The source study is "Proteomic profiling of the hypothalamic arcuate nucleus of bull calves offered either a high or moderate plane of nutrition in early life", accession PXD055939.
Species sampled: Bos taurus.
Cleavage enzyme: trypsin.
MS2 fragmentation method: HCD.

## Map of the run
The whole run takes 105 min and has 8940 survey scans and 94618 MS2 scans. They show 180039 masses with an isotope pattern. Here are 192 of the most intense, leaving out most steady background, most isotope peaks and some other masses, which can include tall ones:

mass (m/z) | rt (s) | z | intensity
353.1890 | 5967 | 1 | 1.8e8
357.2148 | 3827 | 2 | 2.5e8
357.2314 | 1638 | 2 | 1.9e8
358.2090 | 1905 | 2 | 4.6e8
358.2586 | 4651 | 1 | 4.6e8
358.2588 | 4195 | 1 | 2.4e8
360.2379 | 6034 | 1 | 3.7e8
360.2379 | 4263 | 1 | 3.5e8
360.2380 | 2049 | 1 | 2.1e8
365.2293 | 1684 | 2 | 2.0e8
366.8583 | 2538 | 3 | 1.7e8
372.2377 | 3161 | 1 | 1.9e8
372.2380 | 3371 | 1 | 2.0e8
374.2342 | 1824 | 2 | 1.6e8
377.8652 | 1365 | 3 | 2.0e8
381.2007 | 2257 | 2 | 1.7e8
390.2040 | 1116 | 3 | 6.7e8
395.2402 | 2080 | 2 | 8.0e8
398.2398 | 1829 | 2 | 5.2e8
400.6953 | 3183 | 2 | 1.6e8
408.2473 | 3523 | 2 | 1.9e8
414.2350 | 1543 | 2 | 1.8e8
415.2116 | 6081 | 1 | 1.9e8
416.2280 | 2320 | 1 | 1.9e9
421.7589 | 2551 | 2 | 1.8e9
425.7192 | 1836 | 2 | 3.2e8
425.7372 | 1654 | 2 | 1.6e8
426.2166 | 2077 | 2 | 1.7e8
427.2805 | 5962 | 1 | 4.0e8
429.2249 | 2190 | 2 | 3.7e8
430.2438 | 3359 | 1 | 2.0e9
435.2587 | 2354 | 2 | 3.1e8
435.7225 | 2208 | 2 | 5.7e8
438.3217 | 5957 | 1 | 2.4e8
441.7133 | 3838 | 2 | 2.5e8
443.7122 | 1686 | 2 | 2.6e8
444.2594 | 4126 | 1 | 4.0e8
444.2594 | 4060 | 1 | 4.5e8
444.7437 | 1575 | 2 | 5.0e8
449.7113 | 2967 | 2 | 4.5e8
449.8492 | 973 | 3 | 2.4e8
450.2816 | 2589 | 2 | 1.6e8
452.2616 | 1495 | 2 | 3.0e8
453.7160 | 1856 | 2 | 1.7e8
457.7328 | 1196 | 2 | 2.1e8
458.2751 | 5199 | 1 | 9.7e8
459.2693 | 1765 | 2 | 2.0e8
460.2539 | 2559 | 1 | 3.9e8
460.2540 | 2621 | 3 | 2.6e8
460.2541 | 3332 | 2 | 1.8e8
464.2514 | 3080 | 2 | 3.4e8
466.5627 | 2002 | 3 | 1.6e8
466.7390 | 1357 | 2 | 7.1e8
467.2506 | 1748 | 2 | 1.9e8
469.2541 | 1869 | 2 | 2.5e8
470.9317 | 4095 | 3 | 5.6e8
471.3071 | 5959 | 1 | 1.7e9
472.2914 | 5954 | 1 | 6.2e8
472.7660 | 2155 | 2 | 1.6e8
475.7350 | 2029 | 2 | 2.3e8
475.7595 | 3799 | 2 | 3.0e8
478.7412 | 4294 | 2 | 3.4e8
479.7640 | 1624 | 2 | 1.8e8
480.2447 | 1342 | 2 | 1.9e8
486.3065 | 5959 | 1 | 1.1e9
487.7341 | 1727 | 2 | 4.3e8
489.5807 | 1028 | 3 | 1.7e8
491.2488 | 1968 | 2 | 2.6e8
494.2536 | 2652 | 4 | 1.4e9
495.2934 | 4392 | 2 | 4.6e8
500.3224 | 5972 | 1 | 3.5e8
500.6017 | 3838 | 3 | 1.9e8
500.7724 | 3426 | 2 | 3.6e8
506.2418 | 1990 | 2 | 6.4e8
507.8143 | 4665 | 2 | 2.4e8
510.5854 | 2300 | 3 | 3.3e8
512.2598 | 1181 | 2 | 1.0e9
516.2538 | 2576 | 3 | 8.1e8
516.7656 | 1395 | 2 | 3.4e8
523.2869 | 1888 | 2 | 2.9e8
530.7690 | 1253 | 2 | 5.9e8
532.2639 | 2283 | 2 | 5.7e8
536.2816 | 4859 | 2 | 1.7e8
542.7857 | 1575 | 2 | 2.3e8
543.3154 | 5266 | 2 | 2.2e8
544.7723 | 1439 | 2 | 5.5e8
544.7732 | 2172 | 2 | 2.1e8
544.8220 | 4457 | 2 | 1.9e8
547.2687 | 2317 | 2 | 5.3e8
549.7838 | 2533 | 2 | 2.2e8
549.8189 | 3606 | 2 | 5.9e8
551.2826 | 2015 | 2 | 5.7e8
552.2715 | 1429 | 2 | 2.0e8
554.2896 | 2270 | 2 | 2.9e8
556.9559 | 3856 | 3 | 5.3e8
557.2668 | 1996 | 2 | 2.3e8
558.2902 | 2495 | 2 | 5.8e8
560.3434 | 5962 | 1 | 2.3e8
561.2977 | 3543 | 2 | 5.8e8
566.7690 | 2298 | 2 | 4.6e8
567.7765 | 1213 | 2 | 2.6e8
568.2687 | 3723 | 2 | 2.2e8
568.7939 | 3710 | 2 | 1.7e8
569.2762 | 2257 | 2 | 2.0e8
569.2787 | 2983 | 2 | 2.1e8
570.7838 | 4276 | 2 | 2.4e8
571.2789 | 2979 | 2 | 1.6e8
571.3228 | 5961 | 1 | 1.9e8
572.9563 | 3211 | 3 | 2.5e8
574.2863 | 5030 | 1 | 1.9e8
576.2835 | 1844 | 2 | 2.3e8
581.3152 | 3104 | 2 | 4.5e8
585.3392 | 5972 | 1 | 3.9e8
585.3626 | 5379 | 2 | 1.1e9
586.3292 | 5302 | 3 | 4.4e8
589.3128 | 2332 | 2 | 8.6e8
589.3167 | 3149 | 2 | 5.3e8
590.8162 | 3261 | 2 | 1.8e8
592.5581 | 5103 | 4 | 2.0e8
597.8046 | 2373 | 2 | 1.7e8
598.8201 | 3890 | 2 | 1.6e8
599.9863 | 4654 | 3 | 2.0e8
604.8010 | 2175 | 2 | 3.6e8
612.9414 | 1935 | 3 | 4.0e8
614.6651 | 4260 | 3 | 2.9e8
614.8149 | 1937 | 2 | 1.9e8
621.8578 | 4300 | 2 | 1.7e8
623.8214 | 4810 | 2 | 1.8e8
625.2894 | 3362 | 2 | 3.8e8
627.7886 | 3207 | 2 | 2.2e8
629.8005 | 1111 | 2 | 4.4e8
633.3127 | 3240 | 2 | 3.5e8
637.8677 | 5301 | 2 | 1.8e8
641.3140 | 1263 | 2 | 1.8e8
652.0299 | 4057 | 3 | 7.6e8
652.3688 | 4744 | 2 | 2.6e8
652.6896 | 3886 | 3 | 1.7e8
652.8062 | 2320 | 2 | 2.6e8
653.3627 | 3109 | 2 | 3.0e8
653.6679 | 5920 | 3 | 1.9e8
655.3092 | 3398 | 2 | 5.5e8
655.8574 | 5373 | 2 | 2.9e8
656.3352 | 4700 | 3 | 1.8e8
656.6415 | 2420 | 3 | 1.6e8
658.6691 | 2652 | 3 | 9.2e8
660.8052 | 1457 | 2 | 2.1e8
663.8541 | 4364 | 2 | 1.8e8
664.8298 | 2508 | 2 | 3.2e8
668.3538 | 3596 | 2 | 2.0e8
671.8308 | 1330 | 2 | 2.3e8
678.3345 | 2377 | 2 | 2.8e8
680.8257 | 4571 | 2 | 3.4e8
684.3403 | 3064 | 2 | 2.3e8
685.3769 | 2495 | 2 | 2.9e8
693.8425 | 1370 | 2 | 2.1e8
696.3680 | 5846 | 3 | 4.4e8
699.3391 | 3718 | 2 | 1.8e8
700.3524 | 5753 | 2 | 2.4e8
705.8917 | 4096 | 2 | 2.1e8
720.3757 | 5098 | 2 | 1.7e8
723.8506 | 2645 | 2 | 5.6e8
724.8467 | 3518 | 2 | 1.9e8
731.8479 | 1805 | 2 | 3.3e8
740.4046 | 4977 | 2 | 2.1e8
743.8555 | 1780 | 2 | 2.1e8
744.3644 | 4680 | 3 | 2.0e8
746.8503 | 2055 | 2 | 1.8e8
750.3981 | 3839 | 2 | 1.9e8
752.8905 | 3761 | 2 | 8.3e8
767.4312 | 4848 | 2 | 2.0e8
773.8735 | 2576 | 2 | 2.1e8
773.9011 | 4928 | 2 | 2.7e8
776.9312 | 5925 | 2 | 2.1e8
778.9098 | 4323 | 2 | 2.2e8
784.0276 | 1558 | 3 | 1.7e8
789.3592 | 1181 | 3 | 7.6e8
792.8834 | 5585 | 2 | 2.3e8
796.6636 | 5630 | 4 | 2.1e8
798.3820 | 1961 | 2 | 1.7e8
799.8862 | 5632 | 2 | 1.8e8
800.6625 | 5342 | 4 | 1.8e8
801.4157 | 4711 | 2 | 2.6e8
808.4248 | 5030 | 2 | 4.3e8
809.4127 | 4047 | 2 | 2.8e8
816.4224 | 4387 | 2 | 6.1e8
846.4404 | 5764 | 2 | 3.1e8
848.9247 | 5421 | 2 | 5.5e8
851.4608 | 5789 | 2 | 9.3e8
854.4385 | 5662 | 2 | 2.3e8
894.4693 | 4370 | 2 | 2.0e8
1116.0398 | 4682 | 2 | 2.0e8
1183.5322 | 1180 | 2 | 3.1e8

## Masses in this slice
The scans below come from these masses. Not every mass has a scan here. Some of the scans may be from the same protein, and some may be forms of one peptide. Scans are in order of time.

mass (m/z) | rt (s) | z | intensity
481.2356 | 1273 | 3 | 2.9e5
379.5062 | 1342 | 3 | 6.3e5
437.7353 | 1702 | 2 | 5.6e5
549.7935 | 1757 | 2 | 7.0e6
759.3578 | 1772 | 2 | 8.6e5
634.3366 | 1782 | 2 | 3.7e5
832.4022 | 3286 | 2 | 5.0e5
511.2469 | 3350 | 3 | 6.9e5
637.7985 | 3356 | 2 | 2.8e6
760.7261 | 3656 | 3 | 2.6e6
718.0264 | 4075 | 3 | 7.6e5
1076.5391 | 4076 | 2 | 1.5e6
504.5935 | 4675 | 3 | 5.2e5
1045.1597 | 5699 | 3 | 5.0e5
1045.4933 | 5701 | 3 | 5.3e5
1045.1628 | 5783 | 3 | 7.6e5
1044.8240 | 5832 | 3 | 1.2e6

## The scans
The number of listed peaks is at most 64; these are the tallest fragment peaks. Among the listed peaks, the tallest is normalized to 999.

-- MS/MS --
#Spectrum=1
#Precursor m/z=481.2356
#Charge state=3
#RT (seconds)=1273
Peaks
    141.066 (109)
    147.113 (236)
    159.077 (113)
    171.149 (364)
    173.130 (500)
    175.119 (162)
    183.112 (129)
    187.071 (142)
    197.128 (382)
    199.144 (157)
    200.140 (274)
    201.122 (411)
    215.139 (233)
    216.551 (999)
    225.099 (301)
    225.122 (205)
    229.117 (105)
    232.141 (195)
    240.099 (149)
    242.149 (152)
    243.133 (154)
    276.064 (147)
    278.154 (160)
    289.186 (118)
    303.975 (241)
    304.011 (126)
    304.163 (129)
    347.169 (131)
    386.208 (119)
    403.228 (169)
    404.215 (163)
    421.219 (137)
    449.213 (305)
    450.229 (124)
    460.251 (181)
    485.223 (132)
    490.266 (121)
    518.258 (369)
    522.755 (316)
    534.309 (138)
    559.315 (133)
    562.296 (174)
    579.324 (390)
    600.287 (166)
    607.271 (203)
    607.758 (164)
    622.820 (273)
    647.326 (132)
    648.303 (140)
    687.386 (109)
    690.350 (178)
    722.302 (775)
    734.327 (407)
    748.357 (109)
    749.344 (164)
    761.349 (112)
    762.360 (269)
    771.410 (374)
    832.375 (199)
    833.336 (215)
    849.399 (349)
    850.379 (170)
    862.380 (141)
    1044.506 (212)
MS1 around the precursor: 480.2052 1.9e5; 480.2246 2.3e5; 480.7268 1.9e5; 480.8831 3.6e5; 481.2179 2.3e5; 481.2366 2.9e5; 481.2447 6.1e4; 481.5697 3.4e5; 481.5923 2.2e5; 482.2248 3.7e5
Annotated peaks:
mz,ion
147.113,y1+
289.186,y3+
404.215,y4+
518.258,y5+
734.327,y7+
862.380,y8+
600.287,y11++
243.133,b2+
648.303,b12++
200.140,y2-H2O+
201.122,y2-NH3+
386.208,y4-H2O+
225.122,b2-H2O+
449.213,b4-H2O+
562.296,b5-H2O+
690.350,b6-H2O+
215.139,a2+
Candidate peptides:
- ELSHLQSENDAAK	near certain, 99%
Protein: a variant or close relative of Kinesin-like protein (KIF5C, F6RAG5)

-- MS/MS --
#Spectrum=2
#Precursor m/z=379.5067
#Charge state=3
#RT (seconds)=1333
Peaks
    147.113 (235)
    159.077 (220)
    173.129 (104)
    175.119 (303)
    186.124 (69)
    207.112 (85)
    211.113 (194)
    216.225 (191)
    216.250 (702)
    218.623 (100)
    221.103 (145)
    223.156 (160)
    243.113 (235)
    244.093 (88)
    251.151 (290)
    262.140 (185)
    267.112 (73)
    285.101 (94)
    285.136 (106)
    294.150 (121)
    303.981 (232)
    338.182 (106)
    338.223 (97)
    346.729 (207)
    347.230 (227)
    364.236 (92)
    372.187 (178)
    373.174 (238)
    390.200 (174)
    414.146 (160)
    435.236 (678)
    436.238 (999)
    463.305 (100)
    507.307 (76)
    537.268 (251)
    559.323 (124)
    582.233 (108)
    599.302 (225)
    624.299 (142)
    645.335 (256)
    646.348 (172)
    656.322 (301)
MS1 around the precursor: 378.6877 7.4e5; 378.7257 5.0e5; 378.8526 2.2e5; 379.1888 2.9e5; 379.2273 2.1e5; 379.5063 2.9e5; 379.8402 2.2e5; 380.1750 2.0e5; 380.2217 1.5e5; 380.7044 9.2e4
Annotated peaks:
mz,ion
147.113,y1+
262.140,y2+
390.200,y3+
537.268,y4+
624.299,y5+
285.101,b2+
414.146,b3+
372.187,y3-H2O+
373.174,y3-NH3+
221.103,b2-CH4SO+
582.233,b5-H2O+
Candidate peptides:
- M(+15.99)HEVSFQDK	near certain, 99%
Protein: Kinesin-like protein (KIF5C, F6RAG5)

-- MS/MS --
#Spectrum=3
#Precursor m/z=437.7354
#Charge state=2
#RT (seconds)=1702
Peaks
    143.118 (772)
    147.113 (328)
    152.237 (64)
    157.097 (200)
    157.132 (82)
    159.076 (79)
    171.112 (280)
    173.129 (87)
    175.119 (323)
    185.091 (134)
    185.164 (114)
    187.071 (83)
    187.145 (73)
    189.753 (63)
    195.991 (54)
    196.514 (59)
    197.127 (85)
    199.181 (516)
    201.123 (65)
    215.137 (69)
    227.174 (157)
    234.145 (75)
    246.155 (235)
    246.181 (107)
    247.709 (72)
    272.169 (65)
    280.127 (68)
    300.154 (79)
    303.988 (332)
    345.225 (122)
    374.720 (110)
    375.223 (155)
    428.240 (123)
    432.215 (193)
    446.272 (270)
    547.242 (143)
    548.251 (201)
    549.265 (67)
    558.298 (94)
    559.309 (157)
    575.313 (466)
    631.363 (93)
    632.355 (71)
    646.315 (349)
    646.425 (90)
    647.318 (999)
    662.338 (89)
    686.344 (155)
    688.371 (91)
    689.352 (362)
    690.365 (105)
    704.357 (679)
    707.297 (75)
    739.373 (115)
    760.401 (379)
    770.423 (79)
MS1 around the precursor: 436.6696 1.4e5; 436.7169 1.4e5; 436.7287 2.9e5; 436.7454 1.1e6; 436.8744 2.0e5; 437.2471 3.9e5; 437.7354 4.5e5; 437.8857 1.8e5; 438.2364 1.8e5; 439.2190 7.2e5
Annotated peaks:
mz,ion
175.119,y1+
246.155,y2+
345.225,y3+
446.272,y4+
575.313,y5+
704.357,y6+
171.112,b2+
300.154,b3+
686.344,y6-H2O+
143.118,a2+
Candidate peptides:
- GLEETVAR	near certain, 99%
Protein: a variant or close relative of Kinesin-like protein (KIF5C, F6RAG5)

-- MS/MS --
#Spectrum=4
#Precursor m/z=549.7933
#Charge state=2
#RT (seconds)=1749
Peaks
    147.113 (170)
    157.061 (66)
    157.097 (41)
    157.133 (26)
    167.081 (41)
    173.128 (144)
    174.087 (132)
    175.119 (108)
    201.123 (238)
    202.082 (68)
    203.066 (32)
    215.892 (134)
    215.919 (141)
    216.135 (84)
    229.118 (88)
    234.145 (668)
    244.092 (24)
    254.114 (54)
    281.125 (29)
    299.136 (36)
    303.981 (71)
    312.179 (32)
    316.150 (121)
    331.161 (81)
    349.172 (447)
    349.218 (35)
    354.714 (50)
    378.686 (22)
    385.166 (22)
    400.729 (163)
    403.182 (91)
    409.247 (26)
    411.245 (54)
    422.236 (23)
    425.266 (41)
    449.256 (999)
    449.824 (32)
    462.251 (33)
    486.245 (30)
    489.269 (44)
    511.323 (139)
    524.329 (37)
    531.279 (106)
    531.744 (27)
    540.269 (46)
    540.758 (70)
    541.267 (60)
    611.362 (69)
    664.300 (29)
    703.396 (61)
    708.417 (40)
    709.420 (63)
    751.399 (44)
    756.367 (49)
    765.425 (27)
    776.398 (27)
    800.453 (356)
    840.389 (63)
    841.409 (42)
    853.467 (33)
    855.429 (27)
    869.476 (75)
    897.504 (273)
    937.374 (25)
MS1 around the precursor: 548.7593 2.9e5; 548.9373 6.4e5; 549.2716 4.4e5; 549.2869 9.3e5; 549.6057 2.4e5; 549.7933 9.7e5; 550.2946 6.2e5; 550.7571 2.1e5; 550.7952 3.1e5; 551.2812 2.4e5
Annotated peaks:
mz,ion
147.113,y1+
489.269,y4+
703.396,y6+
800.453,y7+
400.729,y7++
897.504,y8+
449.256,y8++
202.082,b2+
299.136,b3+
281.125,b3-H2O+
174.087,a2+
409.247,int PPTI
Candidate peptides:
- NSPPTIVQDK	near certain, 99%
Protein: Target of myb1 like 2 membrane trafficking protein (TOM1L2, A0AAA9SAI1)

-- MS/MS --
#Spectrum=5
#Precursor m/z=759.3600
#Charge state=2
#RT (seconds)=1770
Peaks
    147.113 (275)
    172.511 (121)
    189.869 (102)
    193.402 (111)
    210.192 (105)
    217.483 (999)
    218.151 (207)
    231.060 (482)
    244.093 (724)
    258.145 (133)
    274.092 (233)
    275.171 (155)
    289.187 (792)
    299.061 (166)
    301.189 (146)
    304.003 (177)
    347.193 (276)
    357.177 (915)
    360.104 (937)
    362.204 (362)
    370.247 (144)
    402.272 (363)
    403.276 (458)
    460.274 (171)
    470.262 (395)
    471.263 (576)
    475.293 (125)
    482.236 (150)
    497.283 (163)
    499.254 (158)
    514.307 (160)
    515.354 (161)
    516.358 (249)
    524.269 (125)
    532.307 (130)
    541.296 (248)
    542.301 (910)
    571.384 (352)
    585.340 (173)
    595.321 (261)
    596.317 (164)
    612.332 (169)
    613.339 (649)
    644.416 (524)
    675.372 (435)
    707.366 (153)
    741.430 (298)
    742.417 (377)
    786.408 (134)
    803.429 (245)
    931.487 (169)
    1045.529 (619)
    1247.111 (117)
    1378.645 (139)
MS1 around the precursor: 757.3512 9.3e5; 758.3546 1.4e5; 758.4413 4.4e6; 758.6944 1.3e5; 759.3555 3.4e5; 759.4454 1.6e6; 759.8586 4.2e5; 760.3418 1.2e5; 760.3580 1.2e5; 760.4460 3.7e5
Annotated peaks:
mz,ion
147.113,y1+
347.193,y3+
460.274,y4+
675.372,y6+
803.429,y7+
931.487,y8+
1045.529,y9+
231.060,b2+
360.104,b3+
258.145,y2-H2O+
786.408,y7-NH3+
357.177,int EIN
Candidate peptides:
- DDEINQQSQLAEK	near certain, 99%
Protein: Kinesin-like protein (KIF5C, F6RAG5)

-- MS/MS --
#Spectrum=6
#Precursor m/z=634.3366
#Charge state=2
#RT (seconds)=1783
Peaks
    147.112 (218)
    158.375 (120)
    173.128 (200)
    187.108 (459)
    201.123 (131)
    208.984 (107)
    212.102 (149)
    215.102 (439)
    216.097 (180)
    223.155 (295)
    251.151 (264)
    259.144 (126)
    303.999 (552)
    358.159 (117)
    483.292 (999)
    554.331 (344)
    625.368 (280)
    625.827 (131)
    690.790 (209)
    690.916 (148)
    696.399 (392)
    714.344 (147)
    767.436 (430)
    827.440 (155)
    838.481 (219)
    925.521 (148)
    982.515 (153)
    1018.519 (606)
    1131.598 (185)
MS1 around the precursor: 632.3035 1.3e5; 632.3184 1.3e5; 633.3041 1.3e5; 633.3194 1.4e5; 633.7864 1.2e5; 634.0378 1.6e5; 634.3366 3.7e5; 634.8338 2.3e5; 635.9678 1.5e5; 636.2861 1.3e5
Annotated peaks:
mz,ion
147.112,y1+
483.292,y5+
554.331,y6+
625.368,y7+
696.399,y8+
767.436,y9+
838.481,y10+
925.521,y11+
982.515,y12+
215.102,b2+
714.344,b9+
201.123,y2-NH3+
187.108,a2+
625.827,p-NH3++
216.097,int AGS
Candidate peptides:
- DVAGSAAAAAPPAAK	near certain, 99%
Protein: Junction mediating and regulatory protein, p53 cofactor (JMY, E1BE31)

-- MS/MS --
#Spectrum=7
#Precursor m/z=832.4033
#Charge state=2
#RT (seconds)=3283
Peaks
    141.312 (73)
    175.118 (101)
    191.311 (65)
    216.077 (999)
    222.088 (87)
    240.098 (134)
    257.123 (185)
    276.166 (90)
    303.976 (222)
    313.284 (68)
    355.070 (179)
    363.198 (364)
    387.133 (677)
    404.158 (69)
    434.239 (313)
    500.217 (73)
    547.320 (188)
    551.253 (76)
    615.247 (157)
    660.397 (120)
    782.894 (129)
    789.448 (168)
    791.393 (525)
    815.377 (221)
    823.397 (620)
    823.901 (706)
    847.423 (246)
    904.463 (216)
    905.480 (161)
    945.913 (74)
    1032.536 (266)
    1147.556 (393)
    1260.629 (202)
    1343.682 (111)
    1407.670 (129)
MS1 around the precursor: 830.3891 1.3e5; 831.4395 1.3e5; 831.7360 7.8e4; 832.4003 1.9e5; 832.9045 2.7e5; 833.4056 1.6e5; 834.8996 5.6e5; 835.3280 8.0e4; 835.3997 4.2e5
Annotated peaks:
mz,ion
175.118,y1+
276.166,y2+
363.198,y3+
434.239,y4+
547.320,y5+
660.397,y6+
789.448,y7+
904.463,y8+
1032.536,y9+
1147.556,y10+
1260.629,y11+
1407.670,y12+
257.123,b2+
404.158,b3+
1343.682,y12-CH4SO+
240.098,b2-NH3+
387.133,b3-NH3+
500.217,b4-NH3+
615.247,b5-NH3+
823.397,p-H2O++
823.901,p-NH3++
Candidate peptides:
- QQM(+15.99)LDQDELLASTR	near certain, 99%
Protein: Kinesin-like protein (KIF5C, F6RAG5)

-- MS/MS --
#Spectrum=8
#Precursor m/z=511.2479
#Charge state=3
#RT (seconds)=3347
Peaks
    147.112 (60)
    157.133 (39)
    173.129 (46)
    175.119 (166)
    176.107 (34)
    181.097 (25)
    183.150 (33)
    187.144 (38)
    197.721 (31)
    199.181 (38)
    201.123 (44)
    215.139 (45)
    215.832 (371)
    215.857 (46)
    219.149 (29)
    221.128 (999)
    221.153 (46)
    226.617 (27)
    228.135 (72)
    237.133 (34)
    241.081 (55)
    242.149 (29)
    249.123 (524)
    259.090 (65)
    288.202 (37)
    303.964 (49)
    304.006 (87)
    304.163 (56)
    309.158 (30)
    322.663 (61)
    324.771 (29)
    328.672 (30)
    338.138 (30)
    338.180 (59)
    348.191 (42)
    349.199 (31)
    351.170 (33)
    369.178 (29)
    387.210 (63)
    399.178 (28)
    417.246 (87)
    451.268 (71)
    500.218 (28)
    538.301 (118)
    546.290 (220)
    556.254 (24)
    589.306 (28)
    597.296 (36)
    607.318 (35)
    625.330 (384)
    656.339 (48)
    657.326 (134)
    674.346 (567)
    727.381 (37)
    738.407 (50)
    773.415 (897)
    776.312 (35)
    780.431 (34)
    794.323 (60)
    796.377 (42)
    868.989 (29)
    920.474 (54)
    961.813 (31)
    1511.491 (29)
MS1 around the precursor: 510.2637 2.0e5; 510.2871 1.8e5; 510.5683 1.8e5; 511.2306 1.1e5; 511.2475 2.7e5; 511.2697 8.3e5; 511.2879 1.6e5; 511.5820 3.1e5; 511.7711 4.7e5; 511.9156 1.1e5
Annotated peaks:
mz,ion
175.119,y1+
338.180,y2+
451.268,y3+
538.301,y4+
625.330,y5+
738.407,y6+
794.323,b6+
607.318,y5-H2O+
304.163,y5-H2O++
776.312,b6-H2O+
Candidate peptides:
- EKYDEEISSLYR	near certain, 99%
Protein: Kinesin-like protein (KIF5C, F6RAG5)
Probably mixed in: TFVQELER, charge 2, m/z 511.27; its peaks: b2+ 249.123, b3+ 348.191, y3+ 417.246, y4+ 546.290, y5+ 674.346, y6+ 773.415

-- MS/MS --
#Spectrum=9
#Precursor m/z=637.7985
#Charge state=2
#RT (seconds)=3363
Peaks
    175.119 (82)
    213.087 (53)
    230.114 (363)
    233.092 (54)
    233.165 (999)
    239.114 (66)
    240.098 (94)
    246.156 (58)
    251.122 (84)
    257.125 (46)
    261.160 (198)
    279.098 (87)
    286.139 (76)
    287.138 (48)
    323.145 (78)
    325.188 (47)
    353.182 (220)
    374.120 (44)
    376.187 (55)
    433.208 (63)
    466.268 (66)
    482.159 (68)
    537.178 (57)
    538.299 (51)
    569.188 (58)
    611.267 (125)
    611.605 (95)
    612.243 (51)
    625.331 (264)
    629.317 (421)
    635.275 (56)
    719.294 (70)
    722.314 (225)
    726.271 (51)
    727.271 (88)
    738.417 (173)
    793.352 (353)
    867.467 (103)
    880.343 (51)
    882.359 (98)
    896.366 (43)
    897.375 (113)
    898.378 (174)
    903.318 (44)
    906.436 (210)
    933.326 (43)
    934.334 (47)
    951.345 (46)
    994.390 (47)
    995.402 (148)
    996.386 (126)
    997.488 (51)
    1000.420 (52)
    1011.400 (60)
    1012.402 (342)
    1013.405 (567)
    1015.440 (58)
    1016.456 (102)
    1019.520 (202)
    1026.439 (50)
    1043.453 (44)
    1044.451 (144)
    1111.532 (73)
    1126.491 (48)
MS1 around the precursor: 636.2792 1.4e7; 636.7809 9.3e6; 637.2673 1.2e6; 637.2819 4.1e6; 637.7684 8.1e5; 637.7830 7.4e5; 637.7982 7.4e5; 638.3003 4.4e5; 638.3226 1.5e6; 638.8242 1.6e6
Relative to scan 8, this peptide measures about 257.14 Da lighter. Recurring here: that scan's y1+, y4+, y5+ and y6+. Moved by the same mass: that scan's b6+ to 537.178 (b4+ here).
Annotated peaks:
mz,ion
175.119,y1+
538.299,y4+
625.331,y5+
738.417,y6+
867.467,y7+
1111.532,y9+
279.098,b2+
537.178,b4+
719.294,b6-H2O+
Candidate peptides:
- YDEEISSLYR	very likely, 90%
Protein: Kinesin-like protein (KIF5C, F6RAG5)
Probably mixed in: QQLLASMEEAR, charge 2, m/z 638.32; its peaks: y2+ 246.156, b2+ 257.125, y6+ 722.314, y7+ 793.352, y8+ 906.436, y9+ 1019.520

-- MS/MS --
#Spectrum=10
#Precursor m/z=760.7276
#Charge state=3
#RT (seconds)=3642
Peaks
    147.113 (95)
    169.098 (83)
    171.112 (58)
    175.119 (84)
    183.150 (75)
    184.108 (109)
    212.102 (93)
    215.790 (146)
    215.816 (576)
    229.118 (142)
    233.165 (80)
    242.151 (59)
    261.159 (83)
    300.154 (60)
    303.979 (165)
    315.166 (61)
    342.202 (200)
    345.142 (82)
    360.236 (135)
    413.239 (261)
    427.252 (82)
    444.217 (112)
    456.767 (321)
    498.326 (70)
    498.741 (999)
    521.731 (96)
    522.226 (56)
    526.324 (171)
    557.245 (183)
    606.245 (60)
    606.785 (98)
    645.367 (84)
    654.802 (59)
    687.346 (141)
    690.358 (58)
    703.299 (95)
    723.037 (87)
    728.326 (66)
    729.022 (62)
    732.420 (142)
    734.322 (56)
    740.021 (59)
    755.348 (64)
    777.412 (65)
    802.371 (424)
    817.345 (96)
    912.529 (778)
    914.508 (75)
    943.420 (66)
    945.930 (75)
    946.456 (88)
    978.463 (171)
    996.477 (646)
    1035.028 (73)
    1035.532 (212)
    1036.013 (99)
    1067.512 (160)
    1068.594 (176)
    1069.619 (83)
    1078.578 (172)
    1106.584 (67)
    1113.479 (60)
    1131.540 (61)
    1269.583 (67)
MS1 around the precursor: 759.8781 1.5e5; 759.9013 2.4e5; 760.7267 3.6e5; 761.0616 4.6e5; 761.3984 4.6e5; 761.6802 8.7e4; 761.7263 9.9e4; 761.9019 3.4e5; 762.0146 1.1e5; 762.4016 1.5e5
Annotated peaks:
mz,ion
147.113,y1+
360.236,y3+
645.367,y6+
912.529,y9+
456.767,y9++
732.420,y15++
1035.028,y20++
690.358,y20+++
212.102,b2+
817.345,b7+
1113.479,b10+
1269.583,b12+
1067.512,b21++
184.108,a2+
242.151,int AVA
606.245,int PTYED
Candidate peptides:
- NPPTYEDPQAVGVPAVAVDGRK	very likely, 90%
Protein: Target of myb1 like 2 membrane trafficking protein (TOM1L2, A0AAA9SAI1)

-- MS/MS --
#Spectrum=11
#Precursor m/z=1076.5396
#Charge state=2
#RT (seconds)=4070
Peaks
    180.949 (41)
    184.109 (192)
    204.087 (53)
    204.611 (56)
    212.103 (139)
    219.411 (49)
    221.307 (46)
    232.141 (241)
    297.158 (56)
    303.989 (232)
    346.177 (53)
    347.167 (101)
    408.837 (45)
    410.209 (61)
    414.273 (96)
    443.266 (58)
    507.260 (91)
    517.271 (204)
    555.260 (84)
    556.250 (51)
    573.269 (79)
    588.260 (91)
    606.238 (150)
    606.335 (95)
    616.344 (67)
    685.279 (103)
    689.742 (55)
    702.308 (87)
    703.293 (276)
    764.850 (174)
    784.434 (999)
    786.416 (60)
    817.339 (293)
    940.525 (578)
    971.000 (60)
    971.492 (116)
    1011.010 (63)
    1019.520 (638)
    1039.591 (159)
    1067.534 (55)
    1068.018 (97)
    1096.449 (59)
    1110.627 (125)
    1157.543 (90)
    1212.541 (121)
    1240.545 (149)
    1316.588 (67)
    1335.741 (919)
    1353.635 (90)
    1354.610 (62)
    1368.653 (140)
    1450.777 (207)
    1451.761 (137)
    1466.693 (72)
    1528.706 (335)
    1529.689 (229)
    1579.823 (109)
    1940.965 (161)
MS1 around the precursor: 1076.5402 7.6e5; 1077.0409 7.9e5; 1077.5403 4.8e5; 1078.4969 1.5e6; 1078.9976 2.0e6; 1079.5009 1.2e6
Against scan 10, the neutral mass is about 128.10 Da lighter. The peaks in common include that scan's b2+ and b7+. Moved by the same mass, divided by the ion's charge: that scan's y3+ to 232.141 (y2+ here), y6+ to 517.271 (y5+ here), y9+ to 784.434 (y8+ here), y20++ to 971.000 (y19++ here).
Annotated peaks:
mz,ion
232.141,y2+
347.167,y3+
517.271,y5+
616.344,y6+
784.434,y8+
940.525,y10+
1039.591,y11+
1110.627,y12+
1335.741,y14+
1450.777,y15+
1579.823,y16+
1940.965,y19+
971.000,y19++
1019.520,y20++
212.103,b2+
410.209,b4+
573.269,b5+
702.308,b6+
817.339,b7+
1212.541,b11+
1368.653,b13+
1011.010,y20-NH3++
555.260,b5-H2O+
556.250,b5-NH3+
685.279,b6-NH3+
1096.449,b10-NH3+
184.109,a2+
1067.534,p-H2O++
1068.018,p-NH3++
297.158,int PQA
606.238,int PTYED
703.293,int PPTYED
Candidate peptides:
- NPPTYEDPQAVGVPAVAVDGR	near certain, 99%
Protein: Target of myb1 like 2 membrane trafficking protein (TOM1L2, A0AAA9SAI1)

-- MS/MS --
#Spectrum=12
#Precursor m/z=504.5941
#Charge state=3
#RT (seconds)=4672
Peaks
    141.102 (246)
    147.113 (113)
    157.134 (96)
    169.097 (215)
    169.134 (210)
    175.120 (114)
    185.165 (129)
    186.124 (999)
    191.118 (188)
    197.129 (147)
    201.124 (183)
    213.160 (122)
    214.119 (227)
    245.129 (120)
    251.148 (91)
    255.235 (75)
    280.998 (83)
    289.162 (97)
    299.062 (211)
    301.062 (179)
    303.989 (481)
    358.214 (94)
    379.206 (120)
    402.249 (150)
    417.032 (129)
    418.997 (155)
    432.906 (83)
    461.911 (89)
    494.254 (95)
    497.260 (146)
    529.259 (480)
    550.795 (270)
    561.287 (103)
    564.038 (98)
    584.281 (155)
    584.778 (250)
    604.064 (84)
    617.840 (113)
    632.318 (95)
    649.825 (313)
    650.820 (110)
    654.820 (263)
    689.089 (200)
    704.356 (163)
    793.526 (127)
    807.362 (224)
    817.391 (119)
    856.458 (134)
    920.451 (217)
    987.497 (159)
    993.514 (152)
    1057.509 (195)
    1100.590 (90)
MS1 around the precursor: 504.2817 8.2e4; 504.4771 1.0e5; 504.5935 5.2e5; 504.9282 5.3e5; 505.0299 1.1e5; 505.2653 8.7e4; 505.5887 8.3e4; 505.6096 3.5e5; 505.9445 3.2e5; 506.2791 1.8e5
Annotated peaks:
mz,ion
175.120,y1+
289.162,y2+
402.249,y3+
807.362,y6+
920.451,y7+
1057.509,y8+
529.259,y8++
649.825,y10++
214.119,b2+
856.458,y7-CH4SO+
993.514,y8-CH4SO+
497.260,y8-CH4SO++
584.281,y9-H2O++
584.778,y9-NH3++
186.124,a2+
379.206,int IQH
Candidate peptides:
- NVIQHLEM(+15.99)ELNR	near certain, 99%
Protein: Kinesin-like protein (KIF5C, F6RAG5)

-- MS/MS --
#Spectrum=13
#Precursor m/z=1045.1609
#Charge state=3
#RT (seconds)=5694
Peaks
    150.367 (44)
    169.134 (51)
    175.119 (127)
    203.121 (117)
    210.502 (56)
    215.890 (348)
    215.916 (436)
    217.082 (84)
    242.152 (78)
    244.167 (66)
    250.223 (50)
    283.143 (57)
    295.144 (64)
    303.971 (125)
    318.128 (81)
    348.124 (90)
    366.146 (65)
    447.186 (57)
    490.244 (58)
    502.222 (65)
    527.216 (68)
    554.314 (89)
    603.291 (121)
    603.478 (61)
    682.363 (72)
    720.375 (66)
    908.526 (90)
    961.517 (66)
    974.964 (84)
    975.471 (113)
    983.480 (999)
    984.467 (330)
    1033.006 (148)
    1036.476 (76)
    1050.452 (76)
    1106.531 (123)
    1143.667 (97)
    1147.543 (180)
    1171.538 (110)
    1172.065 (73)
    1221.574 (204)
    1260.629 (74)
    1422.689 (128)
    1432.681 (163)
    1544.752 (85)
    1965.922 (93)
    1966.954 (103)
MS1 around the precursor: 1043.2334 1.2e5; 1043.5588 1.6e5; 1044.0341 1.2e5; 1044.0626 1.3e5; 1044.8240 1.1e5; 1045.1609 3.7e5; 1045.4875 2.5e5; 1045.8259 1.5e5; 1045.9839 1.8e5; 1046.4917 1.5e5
Annotated peaks:
mz,ion
175.119,y1+
554.314,y4+
682.363,y5+
908.526,y7+
720.375,y12++
1965.922,y17+
983.480,y17++
1033.006,y18++
1106.531,y19++
1221.574,y21++
447.186,b4+
974.964,y17-NH3++
203.121,a2+
348.124,int MSE
975.471,y17-NH3++ iso1
Candidate peptides:
- VMSEMLTEM(+15.99)VPGQEDSSDLELLQELHR picked at isotope +1	very likely, 90%
Protein: Target of myb1 like 2 membrane trafficking protein (TOM1L2, A0AAA9SAI1)

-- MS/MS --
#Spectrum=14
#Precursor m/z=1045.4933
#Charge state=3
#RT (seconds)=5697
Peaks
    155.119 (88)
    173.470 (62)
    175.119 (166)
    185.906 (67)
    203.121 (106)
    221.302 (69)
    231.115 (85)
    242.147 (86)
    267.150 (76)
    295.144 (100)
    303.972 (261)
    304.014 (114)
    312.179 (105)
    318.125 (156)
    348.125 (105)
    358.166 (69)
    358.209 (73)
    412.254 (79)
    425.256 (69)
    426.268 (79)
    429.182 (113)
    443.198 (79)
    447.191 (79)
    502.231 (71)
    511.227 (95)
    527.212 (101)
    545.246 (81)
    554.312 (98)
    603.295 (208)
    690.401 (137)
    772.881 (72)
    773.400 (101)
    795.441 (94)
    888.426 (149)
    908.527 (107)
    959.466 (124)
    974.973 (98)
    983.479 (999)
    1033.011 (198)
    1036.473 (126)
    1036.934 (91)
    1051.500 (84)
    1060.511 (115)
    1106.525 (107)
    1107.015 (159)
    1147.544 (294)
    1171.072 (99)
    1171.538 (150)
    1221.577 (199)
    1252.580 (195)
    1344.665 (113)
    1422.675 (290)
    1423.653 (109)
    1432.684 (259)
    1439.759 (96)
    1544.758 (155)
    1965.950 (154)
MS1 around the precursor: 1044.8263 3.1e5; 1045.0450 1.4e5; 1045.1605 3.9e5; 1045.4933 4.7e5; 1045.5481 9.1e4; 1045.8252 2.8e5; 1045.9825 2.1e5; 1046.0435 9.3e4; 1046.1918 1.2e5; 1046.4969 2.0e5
Annotated peaks:
mz,ion
175.119,y1+
312.179,y2+
425.256,y3+
554.312,y4+
795.441,y6+
908.527,y7+
1439.759,y12+
1965.950,y17+
983.479,y17++
1033.011,y18++
1106.525,y19++
1171.072,y20++
1221.577,y21++
231.115,b2+
447.191,b4+
974.973,y17-NH3++
429.182,b4-H2O+
203.121,a2+
348.125,int MSE
527.212,int PGQED
Candidate peptides:
- VMSEMLTEM(+15.99)VPGQEDSSDLELLQELHR picked at isotope +2	near certain, 99%
Protein: Target of myb1 like 2 membrane trafficking protein (TOM1L2, A0AAA9SAI1)

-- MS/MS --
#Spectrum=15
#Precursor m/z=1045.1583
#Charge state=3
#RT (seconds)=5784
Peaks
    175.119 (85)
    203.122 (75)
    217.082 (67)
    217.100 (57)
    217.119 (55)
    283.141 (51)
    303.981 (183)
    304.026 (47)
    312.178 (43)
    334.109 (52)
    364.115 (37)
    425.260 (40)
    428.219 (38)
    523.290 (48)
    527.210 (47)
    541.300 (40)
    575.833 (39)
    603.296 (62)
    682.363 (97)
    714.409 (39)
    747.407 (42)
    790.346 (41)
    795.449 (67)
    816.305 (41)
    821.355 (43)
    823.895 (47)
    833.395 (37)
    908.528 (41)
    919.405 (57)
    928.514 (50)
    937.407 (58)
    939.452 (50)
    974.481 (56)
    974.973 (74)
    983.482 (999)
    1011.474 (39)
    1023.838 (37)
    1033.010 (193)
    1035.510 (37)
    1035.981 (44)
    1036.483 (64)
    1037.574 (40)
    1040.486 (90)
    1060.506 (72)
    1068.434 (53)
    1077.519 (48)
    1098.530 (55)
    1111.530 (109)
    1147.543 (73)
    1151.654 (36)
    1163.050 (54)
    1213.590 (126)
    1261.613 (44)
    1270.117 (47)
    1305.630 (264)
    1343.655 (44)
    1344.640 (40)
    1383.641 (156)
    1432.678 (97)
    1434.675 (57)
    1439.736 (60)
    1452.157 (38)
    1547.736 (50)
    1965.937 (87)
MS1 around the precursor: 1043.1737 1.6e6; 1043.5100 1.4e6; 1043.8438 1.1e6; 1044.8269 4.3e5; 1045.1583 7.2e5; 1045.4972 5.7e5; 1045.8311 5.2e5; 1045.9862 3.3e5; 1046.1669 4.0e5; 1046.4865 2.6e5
Annotated peaks:
mz,ion
175.119,y1+
312.178,y2+
425.260,y3+
682.363,y5+
795.449,y6+
908.528,y7+
1037.574,y8+
575.833,y9++
1439.736,y12+
1965.937,y17+
983.482,y17++
1033.010,y18++
1098.530,y19++
1163.050,y20++
1213.590,y21++
1270.117,y22++
1343.655,y23++
937.407,b8+
1068.434,b9+
833.395,y14-H2O++
974.481,y17-H2O++
974.973,y17-NH3++
1261.613,y22-NH3++
790.346,b7-H2O+
919.405,b8-H2O+
203.122,a2+
217.082,int SE
283.141,int PGQ
364.115,int SEM(+15.99)
527.210,int PGQED
Candidate peptides:
- VMSEM(+15.99)LTEMVPGQEDSSDLELLQELHR picked at isotope +1	likely, 70%
- VM(+15.99)SEMLTEMVPGQEDSSDLELLQELHR picked at isotope +1	long shot, 25%
These differ only in where the modification sits.
Protein: Target of myb1 like 2 membrane trafficking protein (TOM1L2, A0AAA9SAI1)

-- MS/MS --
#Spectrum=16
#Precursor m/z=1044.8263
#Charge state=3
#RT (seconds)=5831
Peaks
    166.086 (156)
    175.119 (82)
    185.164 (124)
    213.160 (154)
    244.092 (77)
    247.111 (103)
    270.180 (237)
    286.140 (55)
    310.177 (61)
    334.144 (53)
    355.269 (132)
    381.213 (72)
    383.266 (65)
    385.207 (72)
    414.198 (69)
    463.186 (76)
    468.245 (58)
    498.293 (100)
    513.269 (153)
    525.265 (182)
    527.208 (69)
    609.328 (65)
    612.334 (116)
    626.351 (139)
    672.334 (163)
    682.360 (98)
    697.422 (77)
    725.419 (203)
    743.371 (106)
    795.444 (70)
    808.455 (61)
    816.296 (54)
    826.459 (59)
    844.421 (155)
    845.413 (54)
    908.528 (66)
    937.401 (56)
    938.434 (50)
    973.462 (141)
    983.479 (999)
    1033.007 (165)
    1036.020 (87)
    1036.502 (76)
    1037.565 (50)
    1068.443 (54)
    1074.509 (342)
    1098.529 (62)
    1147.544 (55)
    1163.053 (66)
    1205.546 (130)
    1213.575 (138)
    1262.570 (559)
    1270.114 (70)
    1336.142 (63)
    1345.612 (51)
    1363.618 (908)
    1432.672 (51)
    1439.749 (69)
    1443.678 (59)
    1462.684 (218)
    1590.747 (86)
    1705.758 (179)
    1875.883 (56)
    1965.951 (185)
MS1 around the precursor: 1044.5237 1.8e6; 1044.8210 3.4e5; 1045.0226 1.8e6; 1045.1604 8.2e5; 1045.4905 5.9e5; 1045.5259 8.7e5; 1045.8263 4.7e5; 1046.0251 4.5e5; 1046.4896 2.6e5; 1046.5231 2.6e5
Annotated peaks:
mz,ion
175.119,y1+
682.360,y5+
795.444,y6+
908.528,y7+
1037.565,y8+
1439.749,y12+
1965.951,y17+
983.479,y17++
1033.007,y18++
1098.529,y19++
1163.053,y20++
1213.575,y21++
1270.114,y22++
1443.678,y25++
247.111,b2+
334.144,b3+
463.186,b4+
937.401,b8+
1068.443,b9+
527.208,int PGQED
Candidate peptides:
- VM(+15.99)SEMLTEMVPGQEDSSDLELLQELHR	near certain, 99%
Protein: Target of myb1 like 2 membrane trafficking protein (TOM1L2, A0AAA9SAI1)

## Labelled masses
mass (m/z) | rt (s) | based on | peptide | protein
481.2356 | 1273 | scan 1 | ELSHLQSENDAAK | a variant or close relative of KIF5C
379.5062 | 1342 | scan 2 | M(+15.99)HEVSFQDK | KIF5C
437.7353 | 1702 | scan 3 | GLEETVAR | a variant or close relative of KIF5C
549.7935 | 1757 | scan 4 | NSPPTIVQDK | TOM1L2
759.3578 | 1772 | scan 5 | DDEINQQSQLAEK | KIF5C
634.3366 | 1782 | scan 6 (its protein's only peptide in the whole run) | DVAGSAAAAAPPAAK | JMY (rests on one peptide)
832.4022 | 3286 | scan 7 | QQM(+15.99)LDQDELLASTR | KIF5C
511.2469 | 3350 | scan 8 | EKYDEEISSLYR | KIF5C
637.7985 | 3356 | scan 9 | YDEEISSLYR | KIF5C
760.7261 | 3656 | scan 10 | NPPTYEDPQAVGVPAVAVDGRK | TOM1L2
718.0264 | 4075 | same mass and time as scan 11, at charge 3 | NPPTYEDPQAVGVPAVAVDGR | TOM1L2
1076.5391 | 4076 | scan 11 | NPPTYEDPQAVGVPAVAVDGR | TOM1L2
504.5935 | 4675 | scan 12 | NVIQHLEM(+15.99)ELNR | KIF5C
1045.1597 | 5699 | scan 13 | VMSEMLTEM(+15.99)VPGQEDSSDLELLQELHR picked at isotope +1 | TOM1L2
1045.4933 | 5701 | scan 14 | VMSEMLTEM(+15.99)VPGQEDSSDLELLQELHR picked at isotope +2 | TOM1L2
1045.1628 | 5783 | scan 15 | VMSEM(+15.99)LTEMVPGQEDSSDLELLQELHR picked at isotope +1 (site uncertain) | TOM1L2
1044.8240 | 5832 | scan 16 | VM(+15.99)SEMLTEMVPGQEDSSDLELLQELHR | TOM1L2

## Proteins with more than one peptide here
- Scans 1, 2, 3, 5, 7, 8, 9 and 12: 8 peptides of Kinesin-like protein (KIF5C, F6RAG5) or of its close relatives.
- Scans 4, 10, 11, 13, 14, 15 and 16: 4 peptides of Target of myb1 like 2 membrane trafficking protein (TOM1L2, A0AAA9SAI1). These scans cover residues 140-149, 262-288 and 464-485 of its 571 residues.